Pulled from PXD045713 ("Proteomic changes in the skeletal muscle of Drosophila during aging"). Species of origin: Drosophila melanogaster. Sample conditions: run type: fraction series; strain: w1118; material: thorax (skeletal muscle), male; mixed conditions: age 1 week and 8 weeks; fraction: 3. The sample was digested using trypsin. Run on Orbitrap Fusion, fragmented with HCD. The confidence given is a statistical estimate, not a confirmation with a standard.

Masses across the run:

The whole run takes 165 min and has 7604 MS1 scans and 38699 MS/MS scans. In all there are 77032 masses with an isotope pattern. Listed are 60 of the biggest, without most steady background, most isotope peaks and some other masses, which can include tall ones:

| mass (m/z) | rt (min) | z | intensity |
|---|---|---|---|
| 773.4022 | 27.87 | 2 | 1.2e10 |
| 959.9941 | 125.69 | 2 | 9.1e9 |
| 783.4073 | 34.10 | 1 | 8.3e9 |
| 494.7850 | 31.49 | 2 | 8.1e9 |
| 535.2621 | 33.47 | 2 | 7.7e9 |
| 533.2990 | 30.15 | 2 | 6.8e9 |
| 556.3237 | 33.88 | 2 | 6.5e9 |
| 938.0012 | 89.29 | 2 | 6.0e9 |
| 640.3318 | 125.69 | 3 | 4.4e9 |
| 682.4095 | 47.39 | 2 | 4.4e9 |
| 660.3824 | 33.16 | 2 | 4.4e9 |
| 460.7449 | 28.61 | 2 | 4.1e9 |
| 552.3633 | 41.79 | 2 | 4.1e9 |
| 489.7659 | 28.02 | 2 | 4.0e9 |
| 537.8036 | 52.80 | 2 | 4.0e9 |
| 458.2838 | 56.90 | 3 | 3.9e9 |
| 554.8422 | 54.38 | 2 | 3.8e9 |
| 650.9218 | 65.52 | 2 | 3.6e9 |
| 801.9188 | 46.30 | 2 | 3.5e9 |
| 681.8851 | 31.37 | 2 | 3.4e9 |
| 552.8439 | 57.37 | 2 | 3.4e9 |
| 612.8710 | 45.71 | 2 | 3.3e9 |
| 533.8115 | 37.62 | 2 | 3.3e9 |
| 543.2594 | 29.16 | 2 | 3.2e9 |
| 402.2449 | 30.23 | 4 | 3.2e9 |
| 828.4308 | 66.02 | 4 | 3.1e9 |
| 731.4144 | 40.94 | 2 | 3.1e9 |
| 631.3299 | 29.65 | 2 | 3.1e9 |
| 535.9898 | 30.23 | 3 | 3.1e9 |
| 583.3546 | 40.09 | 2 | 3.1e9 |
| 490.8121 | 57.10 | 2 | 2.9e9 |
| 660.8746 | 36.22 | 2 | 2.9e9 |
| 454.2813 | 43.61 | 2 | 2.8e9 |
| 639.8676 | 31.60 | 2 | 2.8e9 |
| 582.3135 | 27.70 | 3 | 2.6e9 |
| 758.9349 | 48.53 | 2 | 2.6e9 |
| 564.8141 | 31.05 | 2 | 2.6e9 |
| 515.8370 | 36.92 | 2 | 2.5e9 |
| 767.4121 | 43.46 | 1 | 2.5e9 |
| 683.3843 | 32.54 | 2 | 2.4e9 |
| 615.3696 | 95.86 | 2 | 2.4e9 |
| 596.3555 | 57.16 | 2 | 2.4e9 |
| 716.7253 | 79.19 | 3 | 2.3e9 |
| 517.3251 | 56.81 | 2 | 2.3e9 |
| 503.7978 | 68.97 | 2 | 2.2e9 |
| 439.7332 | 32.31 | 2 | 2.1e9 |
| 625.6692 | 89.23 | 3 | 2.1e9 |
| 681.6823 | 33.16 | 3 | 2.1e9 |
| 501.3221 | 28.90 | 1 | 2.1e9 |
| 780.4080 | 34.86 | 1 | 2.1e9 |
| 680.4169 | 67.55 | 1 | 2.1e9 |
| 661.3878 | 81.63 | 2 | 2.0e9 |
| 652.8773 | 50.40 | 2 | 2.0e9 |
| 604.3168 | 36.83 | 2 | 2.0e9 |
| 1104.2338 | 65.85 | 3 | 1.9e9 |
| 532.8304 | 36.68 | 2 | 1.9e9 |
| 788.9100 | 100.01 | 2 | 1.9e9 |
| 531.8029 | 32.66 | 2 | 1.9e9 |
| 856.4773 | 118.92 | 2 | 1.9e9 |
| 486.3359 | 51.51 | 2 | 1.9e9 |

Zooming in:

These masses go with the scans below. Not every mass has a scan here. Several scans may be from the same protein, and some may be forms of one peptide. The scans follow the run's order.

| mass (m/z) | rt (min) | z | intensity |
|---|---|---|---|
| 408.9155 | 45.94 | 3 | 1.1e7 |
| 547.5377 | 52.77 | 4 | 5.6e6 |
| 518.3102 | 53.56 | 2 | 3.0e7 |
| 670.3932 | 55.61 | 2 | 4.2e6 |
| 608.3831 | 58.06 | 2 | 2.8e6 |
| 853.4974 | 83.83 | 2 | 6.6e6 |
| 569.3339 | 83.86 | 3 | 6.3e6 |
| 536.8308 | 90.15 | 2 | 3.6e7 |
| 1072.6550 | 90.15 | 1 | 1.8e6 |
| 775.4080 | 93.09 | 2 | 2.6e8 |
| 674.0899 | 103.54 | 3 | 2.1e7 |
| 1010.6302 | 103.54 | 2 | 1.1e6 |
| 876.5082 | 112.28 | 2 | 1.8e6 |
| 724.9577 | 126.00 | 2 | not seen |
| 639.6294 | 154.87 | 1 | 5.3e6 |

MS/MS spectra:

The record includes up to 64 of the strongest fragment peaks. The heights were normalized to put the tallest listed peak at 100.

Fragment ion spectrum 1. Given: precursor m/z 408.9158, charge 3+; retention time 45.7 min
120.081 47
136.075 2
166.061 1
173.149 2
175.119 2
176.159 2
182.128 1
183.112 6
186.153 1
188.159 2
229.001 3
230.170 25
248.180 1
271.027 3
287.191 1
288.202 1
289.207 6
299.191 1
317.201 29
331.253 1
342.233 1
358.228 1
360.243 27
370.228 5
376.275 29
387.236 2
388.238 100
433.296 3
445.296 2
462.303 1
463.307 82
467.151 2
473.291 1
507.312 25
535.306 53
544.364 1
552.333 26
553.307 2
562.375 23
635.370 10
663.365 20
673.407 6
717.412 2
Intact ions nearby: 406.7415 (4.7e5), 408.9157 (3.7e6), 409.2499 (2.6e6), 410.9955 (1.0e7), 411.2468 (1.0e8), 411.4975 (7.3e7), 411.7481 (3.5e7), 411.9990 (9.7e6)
Suggested sequence: [+229.1629]-SAFQVSK[+229.1629] - 99%
From: Pyruvate kinase (Pyk, O62619)
Peaks accounted for:
120.081 47 immonium F
136.075 2 none
166.061 1 none
173.149 2 none
175.119 2 none
176.159 2 none
182.128 1 none
183.112 6 none
186.153 1 none
188.159 2 none
229.001 3 none
230.170 25 whole tag
248.180 1 none
271.027 3 none
287.191 1 none
288.202 1 none
289.207 6 a1
299.191 1 none
317.201 29 b1
331.253 1 none
342.233 1 none
358.228 1 none
360.243 27 a2
370.228 5 b2-H2O
376.275 29 y1
387.236 2 none
388.238 100 b2
433.296 3 none
445.296 2 y2-H2O
462.303 1 none
463.307 82 y2
467.151 2 none
473.291 1 none
507.312 25 a3
535.306 53 b3
544.364 1 y3-H2O
552.333 26 none
553.307 2 none
562.375 23 y3
635.370 10 a4
663.365 20 b4
673.407 6 y4-NH3
717.412 2 none

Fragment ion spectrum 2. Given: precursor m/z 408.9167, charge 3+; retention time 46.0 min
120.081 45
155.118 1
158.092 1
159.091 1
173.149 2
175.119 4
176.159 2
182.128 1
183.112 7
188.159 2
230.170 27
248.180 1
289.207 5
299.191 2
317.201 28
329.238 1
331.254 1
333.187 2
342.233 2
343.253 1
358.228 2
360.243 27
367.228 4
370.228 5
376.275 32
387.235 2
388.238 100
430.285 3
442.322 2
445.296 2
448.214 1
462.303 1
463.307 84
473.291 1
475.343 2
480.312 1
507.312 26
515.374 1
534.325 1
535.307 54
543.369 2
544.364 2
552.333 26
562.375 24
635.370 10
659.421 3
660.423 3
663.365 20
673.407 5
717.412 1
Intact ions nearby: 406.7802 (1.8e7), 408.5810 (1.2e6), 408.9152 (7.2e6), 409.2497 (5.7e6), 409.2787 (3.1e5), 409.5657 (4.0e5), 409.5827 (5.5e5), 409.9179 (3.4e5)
Same precursor as scan 1 and at about the same time. The peaks in common include scan 1's b1, b2, b3, b4, y1, y2 and y3.
Suggested sequence: [+229.1629]-SAFQVSK[+229.1629] - 99%
From: Pyruvate kinase (Pyk, O62619)
Peaks accounted for:
120.081 45 immonium F
155.118 1 none
158.092 1 none
159.091 1 none
173.149 2 none
175.119 4 none
176.159 2 none
182.128 1 none
183.112 7 none
188.159 2 none
230.170 27 whole tag
248.180 1 none
289.207 5 a1
299.191 2 none
317.201 28 b1
329.238 1 none
331.254 1 none
333.187 2 none
342.233 2 none
343.253 1 none
358.228 2 none
360.243 27 a2
367.228 4 none
370.228 5 b2-H2O
376.275 32 y1
387.235 2 none
388.238 100 b2
430.285 3 none
442.322 2 none
445.296 2 y2-H2O
448.214 1 none
462.303 1 none
463.307 84 y2
473.291 1 none
475.343 2 none
480.312 1 none
507.312 26 a3
515.374 1 none
534.325 1 none
535.307 54 b3
543.369 2 none
544.364 2 y3-H2O
552.333 26 none
562.375 24 y3
635.370 10 a4
659.421 3 none
660.423 3 none
663.365 20 b4
673.407 5 y4-NH3
717.412 1 none

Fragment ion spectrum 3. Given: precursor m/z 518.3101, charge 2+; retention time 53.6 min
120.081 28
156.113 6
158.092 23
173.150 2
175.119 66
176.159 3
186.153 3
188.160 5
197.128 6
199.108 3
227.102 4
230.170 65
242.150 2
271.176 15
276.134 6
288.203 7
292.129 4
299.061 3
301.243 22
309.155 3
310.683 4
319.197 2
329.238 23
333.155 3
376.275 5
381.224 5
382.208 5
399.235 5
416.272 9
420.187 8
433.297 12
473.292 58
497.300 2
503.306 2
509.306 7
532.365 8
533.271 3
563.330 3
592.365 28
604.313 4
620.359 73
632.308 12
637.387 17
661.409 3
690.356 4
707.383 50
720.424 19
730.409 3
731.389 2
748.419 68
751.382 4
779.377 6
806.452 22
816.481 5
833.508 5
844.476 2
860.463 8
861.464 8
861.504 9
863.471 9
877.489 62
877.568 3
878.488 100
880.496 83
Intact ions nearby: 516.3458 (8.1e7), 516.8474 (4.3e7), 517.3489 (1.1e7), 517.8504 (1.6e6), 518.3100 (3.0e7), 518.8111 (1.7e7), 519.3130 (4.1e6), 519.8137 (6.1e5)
Suggested sequence: [+229.1629]-VSGFQLR - 98%
From: Calpain-A (CalpA, Q11002)
Peaks accounted for:
120.081 28 immonium F
156.113 6 none
158.092 23 y1-NH3
173.150 2 none
175.119 66 y1
176.159 3 none
186.153 3 none
188.160 5 none
197.128 6 none
199.108 3 none
227.102 4 none
230.170 65 whole tag
242.150 2 internal QL
271.176 15 y2-NH3
276.134 6 internal FQ
288.203 7 y2
292.129 4 internal SGF
299.061 3 none
301.243 22 a1
309.155 3 none
310.683 4 none
319.197 2 none
329.238 23 b1
333.155 3 internal GFQ
376.275 5 none
381.224 5 none
382.208 5 none
399.235 5 y3-NH3
416.272 9 b2
420.187 8 internal SGFQ
433.297 12 none
473.292 58 b3
497.300 2 none
503.306 2 none
509.306 7 parent-H2O²⁺
532.365 8 none
533.271 3 none
563.330 3 y4
592.365 28 a4
604.313 4 none
620.359 73 b4
632.308 12 none
637.387 17 none
661.409 3 none
690.356 4 y6-NH3
707.383 50 y6
720.424 19 a5
730.409 3 b5-H2O
731.389 2 b5-NH3
748.419 68 b5
751.382 4 none
779.377 6 none
806.452 22 none
816.481 5 none
833.508 5 a6
844.476 2 b6-NH3
860.463 8 none
861.464 8 none
861.504 9 b6
863.471 9 none
877.489 62 none
877.568 3 none
878.488 100 none
880.496 83 none

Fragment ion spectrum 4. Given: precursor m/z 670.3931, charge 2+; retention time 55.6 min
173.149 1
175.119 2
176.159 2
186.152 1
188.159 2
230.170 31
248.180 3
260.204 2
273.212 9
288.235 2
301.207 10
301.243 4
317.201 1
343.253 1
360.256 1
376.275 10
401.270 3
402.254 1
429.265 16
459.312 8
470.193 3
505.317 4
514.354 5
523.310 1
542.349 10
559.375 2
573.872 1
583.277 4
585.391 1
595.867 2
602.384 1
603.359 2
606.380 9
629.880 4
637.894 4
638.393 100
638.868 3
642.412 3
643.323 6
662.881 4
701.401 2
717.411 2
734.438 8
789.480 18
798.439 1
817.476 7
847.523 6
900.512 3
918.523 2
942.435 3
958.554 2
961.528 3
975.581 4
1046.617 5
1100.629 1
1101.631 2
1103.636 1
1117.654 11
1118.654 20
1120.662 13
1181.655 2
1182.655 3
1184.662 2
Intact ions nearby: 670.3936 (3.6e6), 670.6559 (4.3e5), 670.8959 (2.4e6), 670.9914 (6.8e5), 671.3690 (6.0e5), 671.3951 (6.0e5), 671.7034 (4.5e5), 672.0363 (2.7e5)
Suggested sequence: [+229.1629]-AQLQFM[+15.9949]K[+229.1629] - 95%
From: Cytochrome c oxidase assembly factor 3, mitochondrial (Ccdc56, P0DKM0)
Peaks accounted for:
173.149 1 none
175.119 2 none
176.159 2 none
186.152 1 none
188.159 2 none
230.170 31 whole tag
248.180 3 none
260.204 2 none
273.212 9 a1
288.235 2 none
301.207 10 b1
301.243 4 none
317.201 1 none
343.253 1 none
360.256 1 none
376.275 10 y1
401.270 3 a2
402.254 1 none
429.265 16 b2
459.312 8 y2-CH4SO
470.193 3 none
505.317 4 none
514.354 5 a3
523.310 1 y2
542.349 10 b3
559.375 2 none
573.872 1 none
583.277 4 none
585.391 1 none
595.867 2 none
602.384 1 none
603.359 2 none
606.380 9 y3-CH4SO
629.880 4 none
637.894 4 none
638.393 100 parent-CH4SO²⁺
638.868 3 none
642.412 3 none
643.323 6 none
662.881 4 none
701.401 2 none
717.411 2 none
734.438 8 y4-CH4SO
789.480 18 a5
798.439 1 y4
817.476 7 b5
847.523 6 y5-CH4SO
900.512 3 b6-CH4SO
918.523 2 none
942.435 3 none
958.554 2 none
961.528 3 none
975.581 4 y6-CH4SO
1046.617 5 none
1100.629 1 none
1101.631 2 none
1103.636 1 none
1117.654 11 none
1118.654 20 none
1120.662 13 none
1181.655 2 none
1182.655 3 none
1184.662 2 none

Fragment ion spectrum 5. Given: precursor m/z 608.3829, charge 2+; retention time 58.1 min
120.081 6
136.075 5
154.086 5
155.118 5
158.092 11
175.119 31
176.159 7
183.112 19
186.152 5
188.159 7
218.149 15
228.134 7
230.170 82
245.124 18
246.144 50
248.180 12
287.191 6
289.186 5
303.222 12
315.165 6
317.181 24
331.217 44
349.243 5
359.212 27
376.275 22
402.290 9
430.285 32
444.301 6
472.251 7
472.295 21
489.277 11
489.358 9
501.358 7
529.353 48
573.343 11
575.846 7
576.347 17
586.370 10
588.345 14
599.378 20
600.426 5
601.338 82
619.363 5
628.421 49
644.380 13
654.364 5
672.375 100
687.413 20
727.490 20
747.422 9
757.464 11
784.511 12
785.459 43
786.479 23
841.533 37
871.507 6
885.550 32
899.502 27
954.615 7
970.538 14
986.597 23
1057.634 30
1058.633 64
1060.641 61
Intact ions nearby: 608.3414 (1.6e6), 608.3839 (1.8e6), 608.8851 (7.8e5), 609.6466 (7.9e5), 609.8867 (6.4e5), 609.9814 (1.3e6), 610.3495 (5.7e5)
Suggested sequence: [+229.1629]-TVVVVGGLSR - 99%
From: Probable ATP-dependent RNA helicase DDX23 (Dmel\CG10333, Q9VJ74)
Peaks accounted for:
120.081 6 none
136.075 5 none
154.086 5 none
155.118 5 none
158.092 11 y1-NH3
175.119 31 y1
176.159 7 none
183.112 19 none
186.152 5 none
188.159 7 none
218.149 15 none
228.134 7 internal GGL
230.170 82 whole tag
245.124 18 y2-NH3
246.144 50 none
248.180 12 none
287.191 6 none
289.186 5 none
303.222 12 a1
315.165 6 internal GGLS
317.181 24 none
331.217 44 b1
349.243 5 none
359.212 27 none
376.275 22 none
402.290 9 a2
430.285 32 b2
444.301 6 none
472.251 7 y5-NH3
472.295 21 none
489.277 11 y5
489.358 9 none
501.358 7 a3
529.353 48 b3
573.343 11 none
575.846 7 none
576.347 17 none
586.370 10 none
588.345 14 y6
599.378 20 parent-H2O²⁺
600.426 5 a4
601.338 82 none
619.363 5 none
628.421 49 b4
644.380 13 none
654.364 5 none
672.375 100 none
687.413 20 y7
727.490 20 b5
747.422 9 none
757.464 11 none
784.511 12 b6
785.459 43 none
786.479 23 y8
841.533 37 b7
871.507 6 none
885.550 32 y9
899.502 27 none
954.615 7 b8
970.538 14 none
986.597 23 none
1057.634 30 none
1058.633 64 none
1060.641 61 none

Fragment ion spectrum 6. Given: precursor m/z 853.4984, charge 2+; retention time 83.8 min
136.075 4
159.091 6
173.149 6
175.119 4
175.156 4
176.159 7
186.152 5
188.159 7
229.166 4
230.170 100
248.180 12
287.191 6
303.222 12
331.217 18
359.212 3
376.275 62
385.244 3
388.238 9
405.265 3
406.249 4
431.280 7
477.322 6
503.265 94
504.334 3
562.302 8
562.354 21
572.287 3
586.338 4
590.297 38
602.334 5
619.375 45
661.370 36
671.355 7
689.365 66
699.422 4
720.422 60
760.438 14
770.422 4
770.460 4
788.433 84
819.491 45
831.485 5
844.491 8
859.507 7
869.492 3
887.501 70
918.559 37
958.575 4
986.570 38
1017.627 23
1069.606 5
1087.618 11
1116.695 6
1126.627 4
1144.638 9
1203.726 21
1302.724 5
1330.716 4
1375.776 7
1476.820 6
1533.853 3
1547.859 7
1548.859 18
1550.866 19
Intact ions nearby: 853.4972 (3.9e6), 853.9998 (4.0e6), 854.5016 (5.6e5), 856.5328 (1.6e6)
Suggested sequence: [+229.1629]-TGDSVVVVTGWK[+229.1629] - 99%
From: Pyruvate kinase (Pyk, O62619)
Peaks accounted for:
136.075 4 none
159.091 6 immonium W
173.149 6 none
175.119 4 none
175.156 4 none
176.159 7 none
186.152 5 none
188.159 7 none
229.166 4 none
230.170 100 whole tag
248.180 12 none
287.191 6 none
303.222 12 a1
331.217 18 b1
359.212 3 none
376.275 62 y1
385.244 3 internal SVVV
388.238 9 b2
405.265 3 none
406.249 4 none
431.280 7 none
477.322 6 none
503.265 94 b3
504.334 3 none
562.302 8 a4
562.354 21 y2
572.287 3 b4-H2O
586.338 4 none
590.297 38 b4
602.334 5 none
619.375 45 y3
661.370 36 a5
671.355 7 b5-H2O
689.365 66 b5
699.422 4 none
720.422 60 y4
760.438 14 a6
770.422 4 b6-H2O
770.460 4 none
788.433 84 b6
819.491 45 y5
831.485 5 none
844.491 8 parent-H2O²⁺
859.507 7 a7
869.492 3 b7-H2O
887.501 70 b7
918.559 37 y6
958.575 4 a8
986.570 38 b8
1017.627 23 y7
1069.606 5 b9-H2O
1087.618 11 b9
1116.695 6 y8
1126.627 4 b10-H2O
1144.638 9 b10
1203.726 21 y9
1302.724 5 a11
1330.716 4 b11
1375.776 7 y11
1476.820 6 none
1533.853 3 none
1547.859 7 none
1548.859 18 none
1550.866 19 none

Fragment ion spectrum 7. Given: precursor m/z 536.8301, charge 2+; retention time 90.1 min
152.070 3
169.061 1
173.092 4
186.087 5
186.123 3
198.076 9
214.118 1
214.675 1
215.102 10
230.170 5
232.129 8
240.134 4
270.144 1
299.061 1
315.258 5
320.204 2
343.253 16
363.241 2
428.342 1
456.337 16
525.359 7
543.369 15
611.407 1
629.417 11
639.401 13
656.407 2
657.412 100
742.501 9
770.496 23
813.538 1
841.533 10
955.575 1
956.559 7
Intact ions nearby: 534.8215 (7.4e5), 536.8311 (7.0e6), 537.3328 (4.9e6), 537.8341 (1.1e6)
Suggested sequence: [+229.1629]-IISNIANV - 95%
From: N-acyl-aliphatic-L-amino acid amidohydrolase (Dmel\CG6465, Q9I7K3)
Peaks accounted for:
152.070 3 none
169.061 1 none
173.092 4 none
186.087 5 internal AN
186.123 3 none
198.076 9 none
214.118 1 y2-H2O
214.675 1 none
215.102 10 y2-NH3
230.170 5 whole tag
232.129 8 y2
240.134 4 none
270.144 1 none
299.061 1 none
315.258 5 a1
320.204 2 none
343.253 16 b1
363.241 2 none
428.342 1 a2
456.337 16 b2
525.359 7 b3-H2O
543.369 15 b3
611.407 1 none
629.417 11 a4
639.401 13 b4-H2O
656.407 2 none
657.412 100 b4
742.501 9 a5
770.496 23 b5
813.538 1 a6
841.533 10 b6
955.575 1 b7
956.559 7 none

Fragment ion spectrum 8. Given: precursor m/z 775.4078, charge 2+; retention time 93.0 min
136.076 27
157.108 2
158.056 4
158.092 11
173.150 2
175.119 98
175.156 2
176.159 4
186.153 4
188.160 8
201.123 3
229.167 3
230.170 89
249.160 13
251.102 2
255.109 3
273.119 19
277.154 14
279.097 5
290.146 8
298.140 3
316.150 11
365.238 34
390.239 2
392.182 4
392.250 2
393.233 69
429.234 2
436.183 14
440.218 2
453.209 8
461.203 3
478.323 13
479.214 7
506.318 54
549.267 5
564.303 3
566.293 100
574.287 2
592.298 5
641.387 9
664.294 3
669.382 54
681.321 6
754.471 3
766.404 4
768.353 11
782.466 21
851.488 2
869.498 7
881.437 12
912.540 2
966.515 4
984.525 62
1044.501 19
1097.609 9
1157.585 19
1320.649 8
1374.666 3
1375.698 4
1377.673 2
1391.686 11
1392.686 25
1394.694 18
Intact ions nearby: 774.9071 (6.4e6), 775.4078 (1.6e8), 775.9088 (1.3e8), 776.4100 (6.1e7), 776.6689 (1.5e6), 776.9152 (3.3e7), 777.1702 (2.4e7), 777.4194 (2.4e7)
Suggested sequence: [+229.1629]-YLYLSDLYDR - 99%
From: Malic enzyme (Men-b, E1JIZ4)
Peaks accounted for:
136.076 27 immonium Y
157.108 2 y1-H2O
158.056 4 none
158.092 11 y1-NH3
173.150 2 none
175.119 98 y1
175.156 2 none
176.159 4 none
186.153 4 none
188.160 8 none
201.123 3 internal LS
229.167 3 none
230.170 89 whole tag
249.160 13 internal LY-CO
251.102 2 internal YD-CO
255.109 3 none
273.119 19 y2-NH3
277.154 14 internal LY
279.097 5 internal YD
290.146 8 y2
298.140 3 internal LSD-H2O
316.150 11 internal LSD
365.238 34 a1
390.239 2 internal LYL
392.182 4 internal DLY
392.250 2 none
393.233 69 b1
429.234 2 internal LSDL
436.183 14 y3-NH3
440.218 2 none
453.209 8 y3
461.203 3 none
478.323 13 a2
479.214 7 internal YLSD
506.318 54 b2
549.267 5 y4-NH3
564.303 3 none
566.293 100 y4
574.287 2 none
592.298 5 none
641.387 9 a3
664.294 3 y5-NH3
669.382 54 b3
681.321 6 y5
754.471 3 a4
766.404 4 parent-H2O²⁺
768.353 11 y6
782.466 21 b4
851.488 2 b5-H2O
869.498 7 b5
881.437 12 y7
912.540 2 none
966.515 4 b6-H2O
984.525 62 b6
1044.501 19 y8
1097.609 9 b7
1157.585 19 y9
1320.649 8 none
1374.666 3 none
1375.698 4 b9
1377.673 2 none
1391.686 11 none
1392.686 25 none
1394.694 18 none

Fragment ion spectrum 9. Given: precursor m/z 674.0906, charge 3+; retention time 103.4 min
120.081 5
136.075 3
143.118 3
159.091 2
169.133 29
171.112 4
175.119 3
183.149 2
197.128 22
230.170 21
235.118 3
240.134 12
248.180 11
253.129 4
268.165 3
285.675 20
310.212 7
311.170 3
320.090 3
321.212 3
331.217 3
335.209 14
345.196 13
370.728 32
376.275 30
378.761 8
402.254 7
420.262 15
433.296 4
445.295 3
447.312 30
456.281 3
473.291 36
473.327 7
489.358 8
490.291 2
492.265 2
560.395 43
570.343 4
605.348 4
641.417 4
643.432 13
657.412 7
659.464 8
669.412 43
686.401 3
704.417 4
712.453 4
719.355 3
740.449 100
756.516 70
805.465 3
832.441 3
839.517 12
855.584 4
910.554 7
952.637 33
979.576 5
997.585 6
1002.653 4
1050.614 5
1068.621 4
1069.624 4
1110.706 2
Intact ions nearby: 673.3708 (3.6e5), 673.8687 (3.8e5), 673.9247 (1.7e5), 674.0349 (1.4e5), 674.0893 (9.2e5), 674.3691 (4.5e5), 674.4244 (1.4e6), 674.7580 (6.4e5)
Suggested sequence: [+229.1629]-TAAPVAVASAPVPVLAK[+229.1629] - 99%
From: Ccp84Ae (Ccp84Ae, O97062)
Peaks accounted for:
120.081 5 none
136.075 3 none
143.118 3 internal VA-CO
159.091 2 none
169.133 29 internal PV-CO
171.112 4 internal VA
175.119 3 none
183.149 2 none
197.128 22 internal PV
230.170 21 whole tag
235.118 3 none
240.134 12 internal AAP
248.180 11 none
253.129 4 none
268.165 3 internal APV
285.675 20 none
310.212 7 internal PVL
311.170 3 none
320.090 3 none
321.212 3 none
331.217 3 b1
335.209 14 none
345.196 13 none
370.728 32 none
376.275 30 y1
378.761 8 y5²⁺
402.254 7 b2
420.262 15 none
433.296 4 none
445.295 3 a3
447.312 30 y2
456.281 3 none
473.291 36 b3
473.327 7 none
489.358 8 none
490.291 2 none
492.265 2 none
560.395 43 y3
570.343 4 b4
605.348 4 none
641.417 4 a5
643.432 13 none
657.412 7 none
659.464 8 y4
669.412 43 b5
686.401 3 none
704.417 4 none
712.453 4 a6
719.355 3 none
740.449 100 b6
756.516 70 y5
805.465 3 none
832.441 3 none
839.517 12 b7
855.584 4 y6
910.554 7 b8
952.637 33 y7
979.576 5 b9-H2O
997.585 6 b9
1002.653 4 none
1050.614 5 b10-H2O
1068.621 4 b10
1069.624 4 b10 M+1
1110.706 2 y9

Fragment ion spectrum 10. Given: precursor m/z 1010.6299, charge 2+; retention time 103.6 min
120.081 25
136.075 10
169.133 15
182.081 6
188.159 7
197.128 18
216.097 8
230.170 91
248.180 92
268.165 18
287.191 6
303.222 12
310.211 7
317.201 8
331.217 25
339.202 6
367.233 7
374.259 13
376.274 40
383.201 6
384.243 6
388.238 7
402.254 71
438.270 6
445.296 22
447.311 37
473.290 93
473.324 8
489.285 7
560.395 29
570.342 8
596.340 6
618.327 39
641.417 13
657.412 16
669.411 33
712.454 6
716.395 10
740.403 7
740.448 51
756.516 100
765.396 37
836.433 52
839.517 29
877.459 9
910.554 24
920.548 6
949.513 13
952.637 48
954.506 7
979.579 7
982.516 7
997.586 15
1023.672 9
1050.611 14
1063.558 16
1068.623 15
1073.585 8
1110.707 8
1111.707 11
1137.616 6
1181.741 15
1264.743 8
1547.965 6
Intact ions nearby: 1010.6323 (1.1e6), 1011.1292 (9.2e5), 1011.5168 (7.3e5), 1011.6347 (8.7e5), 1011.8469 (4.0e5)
Same neutral mass as scan 9, at another charge and at about the same time. The peaks in common include that scan's b9, b10, y1, y2, y3, y5, y7 and y9.
Suggested sequence: [+229.1629]-TAAPVAVASAPVPVLAK[+229.1629] - 99%
From: Ccp84Ae (Ccp84Ae, O97062)
Peaks accounted for:
120.081 25 none
136.075 10 none
169.133 15 internal PV-CO
182.081 6 none
188.159 7 none
197.128 18 internal PV
216.097 8 none
230.170 91 whole tag
248.180 92 none
268.165 18 internal APV
287.191 6 none
303.222 12 a1
310.211 7 internal PVL
317.201 8 none
331.217 25 b1
339.202 6 internal AAPV
367.233 7 internal PVAV
374.259 13 a2
376.274 40 y1
383.201 6 none
384.243 6 b2-H2O
388.238 7 none
402.254 71 b2
438.270 6 internal PVAVA
445.296 22 a3
447.311 37 y2
473.290 93 b3
473.324 8 none
489.285 7 none
560.395 29 y3
570.342 8 b4
596.340 6 none
618.327 39 none
641.417 13 a5
657.412 16 none
669.411 33 b5
712.454 6 a6
716.395 10 none
740.403 7 none
740.448 51 b6
756.516 100 y5
765.396 37 none
836.433 52 none
839.517 29 b7
877.459 9 none
910.554 24 b8
920.548 6 none
949.513 13 none
952.637 48 y7
954.506 7 none
979.579 7 b9-H2O
982.516 7 none
997.586 15 b9
1023.672 9 y8
1050.611 14 b10-H2O
1063.558 16 none
1068.623 15 b10
1073.585 8 none
1110.707 8 y9
1111.707 11 y9 M+1
1137.616 6 none
1181.741 15 y10
1264.743 8 b12
1547.965 6 y14

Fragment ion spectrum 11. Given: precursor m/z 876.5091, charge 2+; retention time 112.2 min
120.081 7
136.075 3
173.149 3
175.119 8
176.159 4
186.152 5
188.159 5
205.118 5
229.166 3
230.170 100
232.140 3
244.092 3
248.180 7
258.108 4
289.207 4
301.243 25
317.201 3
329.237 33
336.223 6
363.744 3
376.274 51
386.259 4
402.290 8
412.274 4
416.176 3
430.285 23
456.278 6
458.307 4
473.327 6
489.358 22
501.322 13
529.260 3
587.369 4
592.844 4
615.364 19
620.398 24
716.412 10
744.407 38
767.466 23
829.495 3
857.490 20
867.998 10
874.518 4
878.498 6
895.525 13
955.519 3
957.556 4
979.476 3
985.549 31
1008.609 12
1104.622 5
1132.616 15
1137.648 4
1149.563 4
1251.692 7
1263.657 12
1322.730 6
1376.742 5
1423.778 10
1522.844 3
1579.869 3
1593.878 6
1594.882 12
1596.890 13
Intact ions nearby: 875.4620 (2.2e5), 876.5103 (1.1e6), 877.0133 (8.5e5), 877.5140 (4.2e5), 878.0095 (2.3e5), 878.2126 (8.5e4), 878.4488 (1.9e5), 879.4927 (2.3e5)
Suggested sequence: [+229.1629]-VTANELQFMLK[+229.1629] - 99%
From: Calcium-binding protein E63-1 (Eip63F-1, P48593)
Peaks accounted for:
120.081 7 immonium F
136.075 3 none
173.149 3 none
175.119 8 none
176.159 4 none
186.152 5 none
188.159 5 none
205.118 5 none
229.166 3 none
230.170 100 whole tag
232.140 3 none
244.092 3 internal NE
248.180 7 none
258.108 4 none
289.207 4 none
301.243 25 a1
317.201 3 none
329.237 33 b1
336.223 6 none
363.744 3 none
376.274 51 y1
386.259 4 none
402.290 8 a2
412.274 4 b2-H2O
416.176 3 internal TANE
430.285 23 b2
456.278 6 none
458.307 4 none
473.327 6 a3
489.358 22 y2
501.322 13 b3
529.260 3 none
587.369 4 a4
592.844 4 none
615.364 19 b4
620.398 24 y3
716.412 10 a5
744.407 38 b5
767.466 23 y4
829.495 3 a6
857.490 20 b6
867.998 10 parent-NH3²⁺
874.518 4 none
878.498 6 y5-NH3
895.525 13 y5
955.519 3 none
957.556 4 a7
979.476 3 none
985.549 31 b7
1008.609 12 y6
1104.622 5 a8
1132.616 15 b8
1137.648 4 y7
1149.563 4 none
1251.692 7 y8
1263.657 12 b9
1322.730 6 y9
1376.742 5 b10
1423.778 10 y10
1522.844 3 none
1579.869 3 none
1593.878 6 none
1594.882 12 none
1596.890 13 none

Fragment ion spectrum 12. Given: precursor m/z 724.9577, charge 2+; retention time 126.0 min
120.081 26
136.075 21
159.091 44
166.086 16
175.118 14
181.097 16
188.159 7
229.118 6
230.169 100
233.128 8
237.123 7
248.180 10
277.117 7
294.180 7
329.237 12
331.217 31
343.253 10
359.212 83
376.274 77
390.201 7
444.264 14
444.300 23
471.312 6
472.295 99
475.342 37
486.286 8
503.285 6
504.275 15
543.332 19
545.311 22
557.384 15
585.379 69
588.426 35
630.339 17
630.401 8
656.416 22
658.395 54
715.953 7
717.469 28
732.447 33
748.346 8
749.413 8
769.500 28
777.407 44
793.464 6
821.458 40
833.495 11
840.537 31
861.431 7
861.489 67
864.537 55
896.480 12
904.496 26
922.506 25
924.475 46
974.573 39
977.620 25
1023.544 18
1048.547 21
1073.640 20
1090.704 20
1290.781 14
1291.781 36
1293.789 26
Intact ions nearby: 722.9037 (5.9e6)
Suggested sequence: [+229.1629]-ELIFELVK[+229.1629] - 99%
From: Dual 3',5'-cyclic-AMP and -GMP phosphodiesterase 11 (Pde11, Q9VJ79)
Peaks accounted for:
120.081 26 immonium F
136.075 21 none
159.091 44 none
166.086 16 none
175.118 14 none
181.097 16 none
188.159 7 none
229.118 6 none
230.169 100 whole tag
233.128 8 none
237.123 7 none
248.180 10 none
277.117 7 internal FE
294.180 7 none
329.237 12 none
331.217 31 a1
343.253 10 none
359.212 83 b1
376.274 77 y1
390.201 7 internal IFE
444.264 14 none
444.300 23 a2
471.312 6 none
472.295 99 b2
475.342 37 y2
486.286 8 none
503.285 6 internal LIFE
504.275 15 none
543.332 19 none
545.311 22 none
557.384 15 a3
585.379 69 b3
588.426 35 y3
630.339 17 none
630.401 8 none
656.416 22 none
658.395 54 none
715.953 7 parent-H2O²⁺
717.469 28 y4
732.447 33 b4
748.346 8 none
749.413 8 none
769.500 28 none
777.407 44 none
793.464 6 none
821.458 40 none
833.495 11 a5
840.537 31 none
861.431 7 none
861.489 67 b5
864.537 55 y5
896.480 12 none
904.496 26 none
922.506 25 none
924.475 46 none
974.573 39 b6
977.620 25 y6
1023.544 18 none
1048.547 21 none
1073.640 20 b7
1090.704 20 y7
1290.781 14 none
1291.781 36 none
1293.789 26 none

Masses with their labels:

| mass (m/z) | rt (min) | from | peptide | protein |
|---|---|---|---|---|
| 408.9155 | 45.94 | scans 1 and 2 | [+229.1629]-SAFQVSK[+229.1629] | Pyk |
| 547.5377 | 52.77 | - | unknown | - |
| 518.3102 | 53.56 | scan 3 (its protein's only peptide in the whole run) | [+229.1629]-VSGFQLR | CalpA (rests on one peptide) |
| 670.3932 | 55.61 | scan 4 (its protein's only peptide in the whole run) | [+229.1629]-AQLQFM[+15.9949]K[+229.1629] | Ccdc56 (rests on one peptide) |
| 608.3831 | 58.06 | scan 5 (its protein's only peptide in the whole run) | [+229.1629]-TVVVVGGLSR | Probable ATP-dependent RNA helicase DDX23 (Q9VJ74) (rests on one peptide) |
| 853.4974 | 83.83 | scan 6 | [+229.1629]-TGDSVVVVTGWK[+229.1629] | Pyk |
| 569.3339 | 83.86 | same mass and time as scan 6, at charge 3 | [+229.1629]-TGDSVVVVTGWK[+229.1629] | Pyk |
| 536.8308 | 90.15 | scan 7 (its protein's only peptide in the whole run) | [+229.1629]-IISNIANV | N-acyl-aliphatic-L-amino acid amidohydrolase (Q9I7K3) (rests on one peptide) |
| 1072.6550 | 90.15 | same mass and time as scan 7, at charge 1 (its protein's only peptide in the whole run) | [+229.1629]-IISNIANV | N-acyl-aliphatic-L-amino acid amidohydrolase (Q9I7K3) (rests on one peptide) |
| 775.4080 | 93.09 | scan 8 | [+229.1629]-YLYLSDLYDR | Men-b |
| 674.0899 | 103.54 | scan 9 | [+229.1629]-TAAPVAVASAPVPVLAK[+229.1629] | Ccp84Ae |
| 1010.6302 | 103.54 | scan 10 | [+229.1629]-TAAPVAVASAPVPVLAK[+229.1629] | Ccp84Ae |
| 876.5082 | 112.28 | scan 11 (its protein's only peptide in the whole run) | [+229.1629]-VTANELQFMLK[+229.1629] | Eip63F-1 (rests on one peptide) |
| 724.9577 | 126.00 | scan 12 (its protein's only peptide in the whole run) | [+229.1629]-ELIFELVK[+229.1629] | Pde11 (rests on one peptide) |
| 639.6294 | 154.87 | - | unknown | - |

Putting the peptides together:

- Scans 1, 2 and 6: 2 peptides of Pyruvate kinase (Pyk, O62619). These scans cover residues 439-445 and 507-518 of its 533 residues.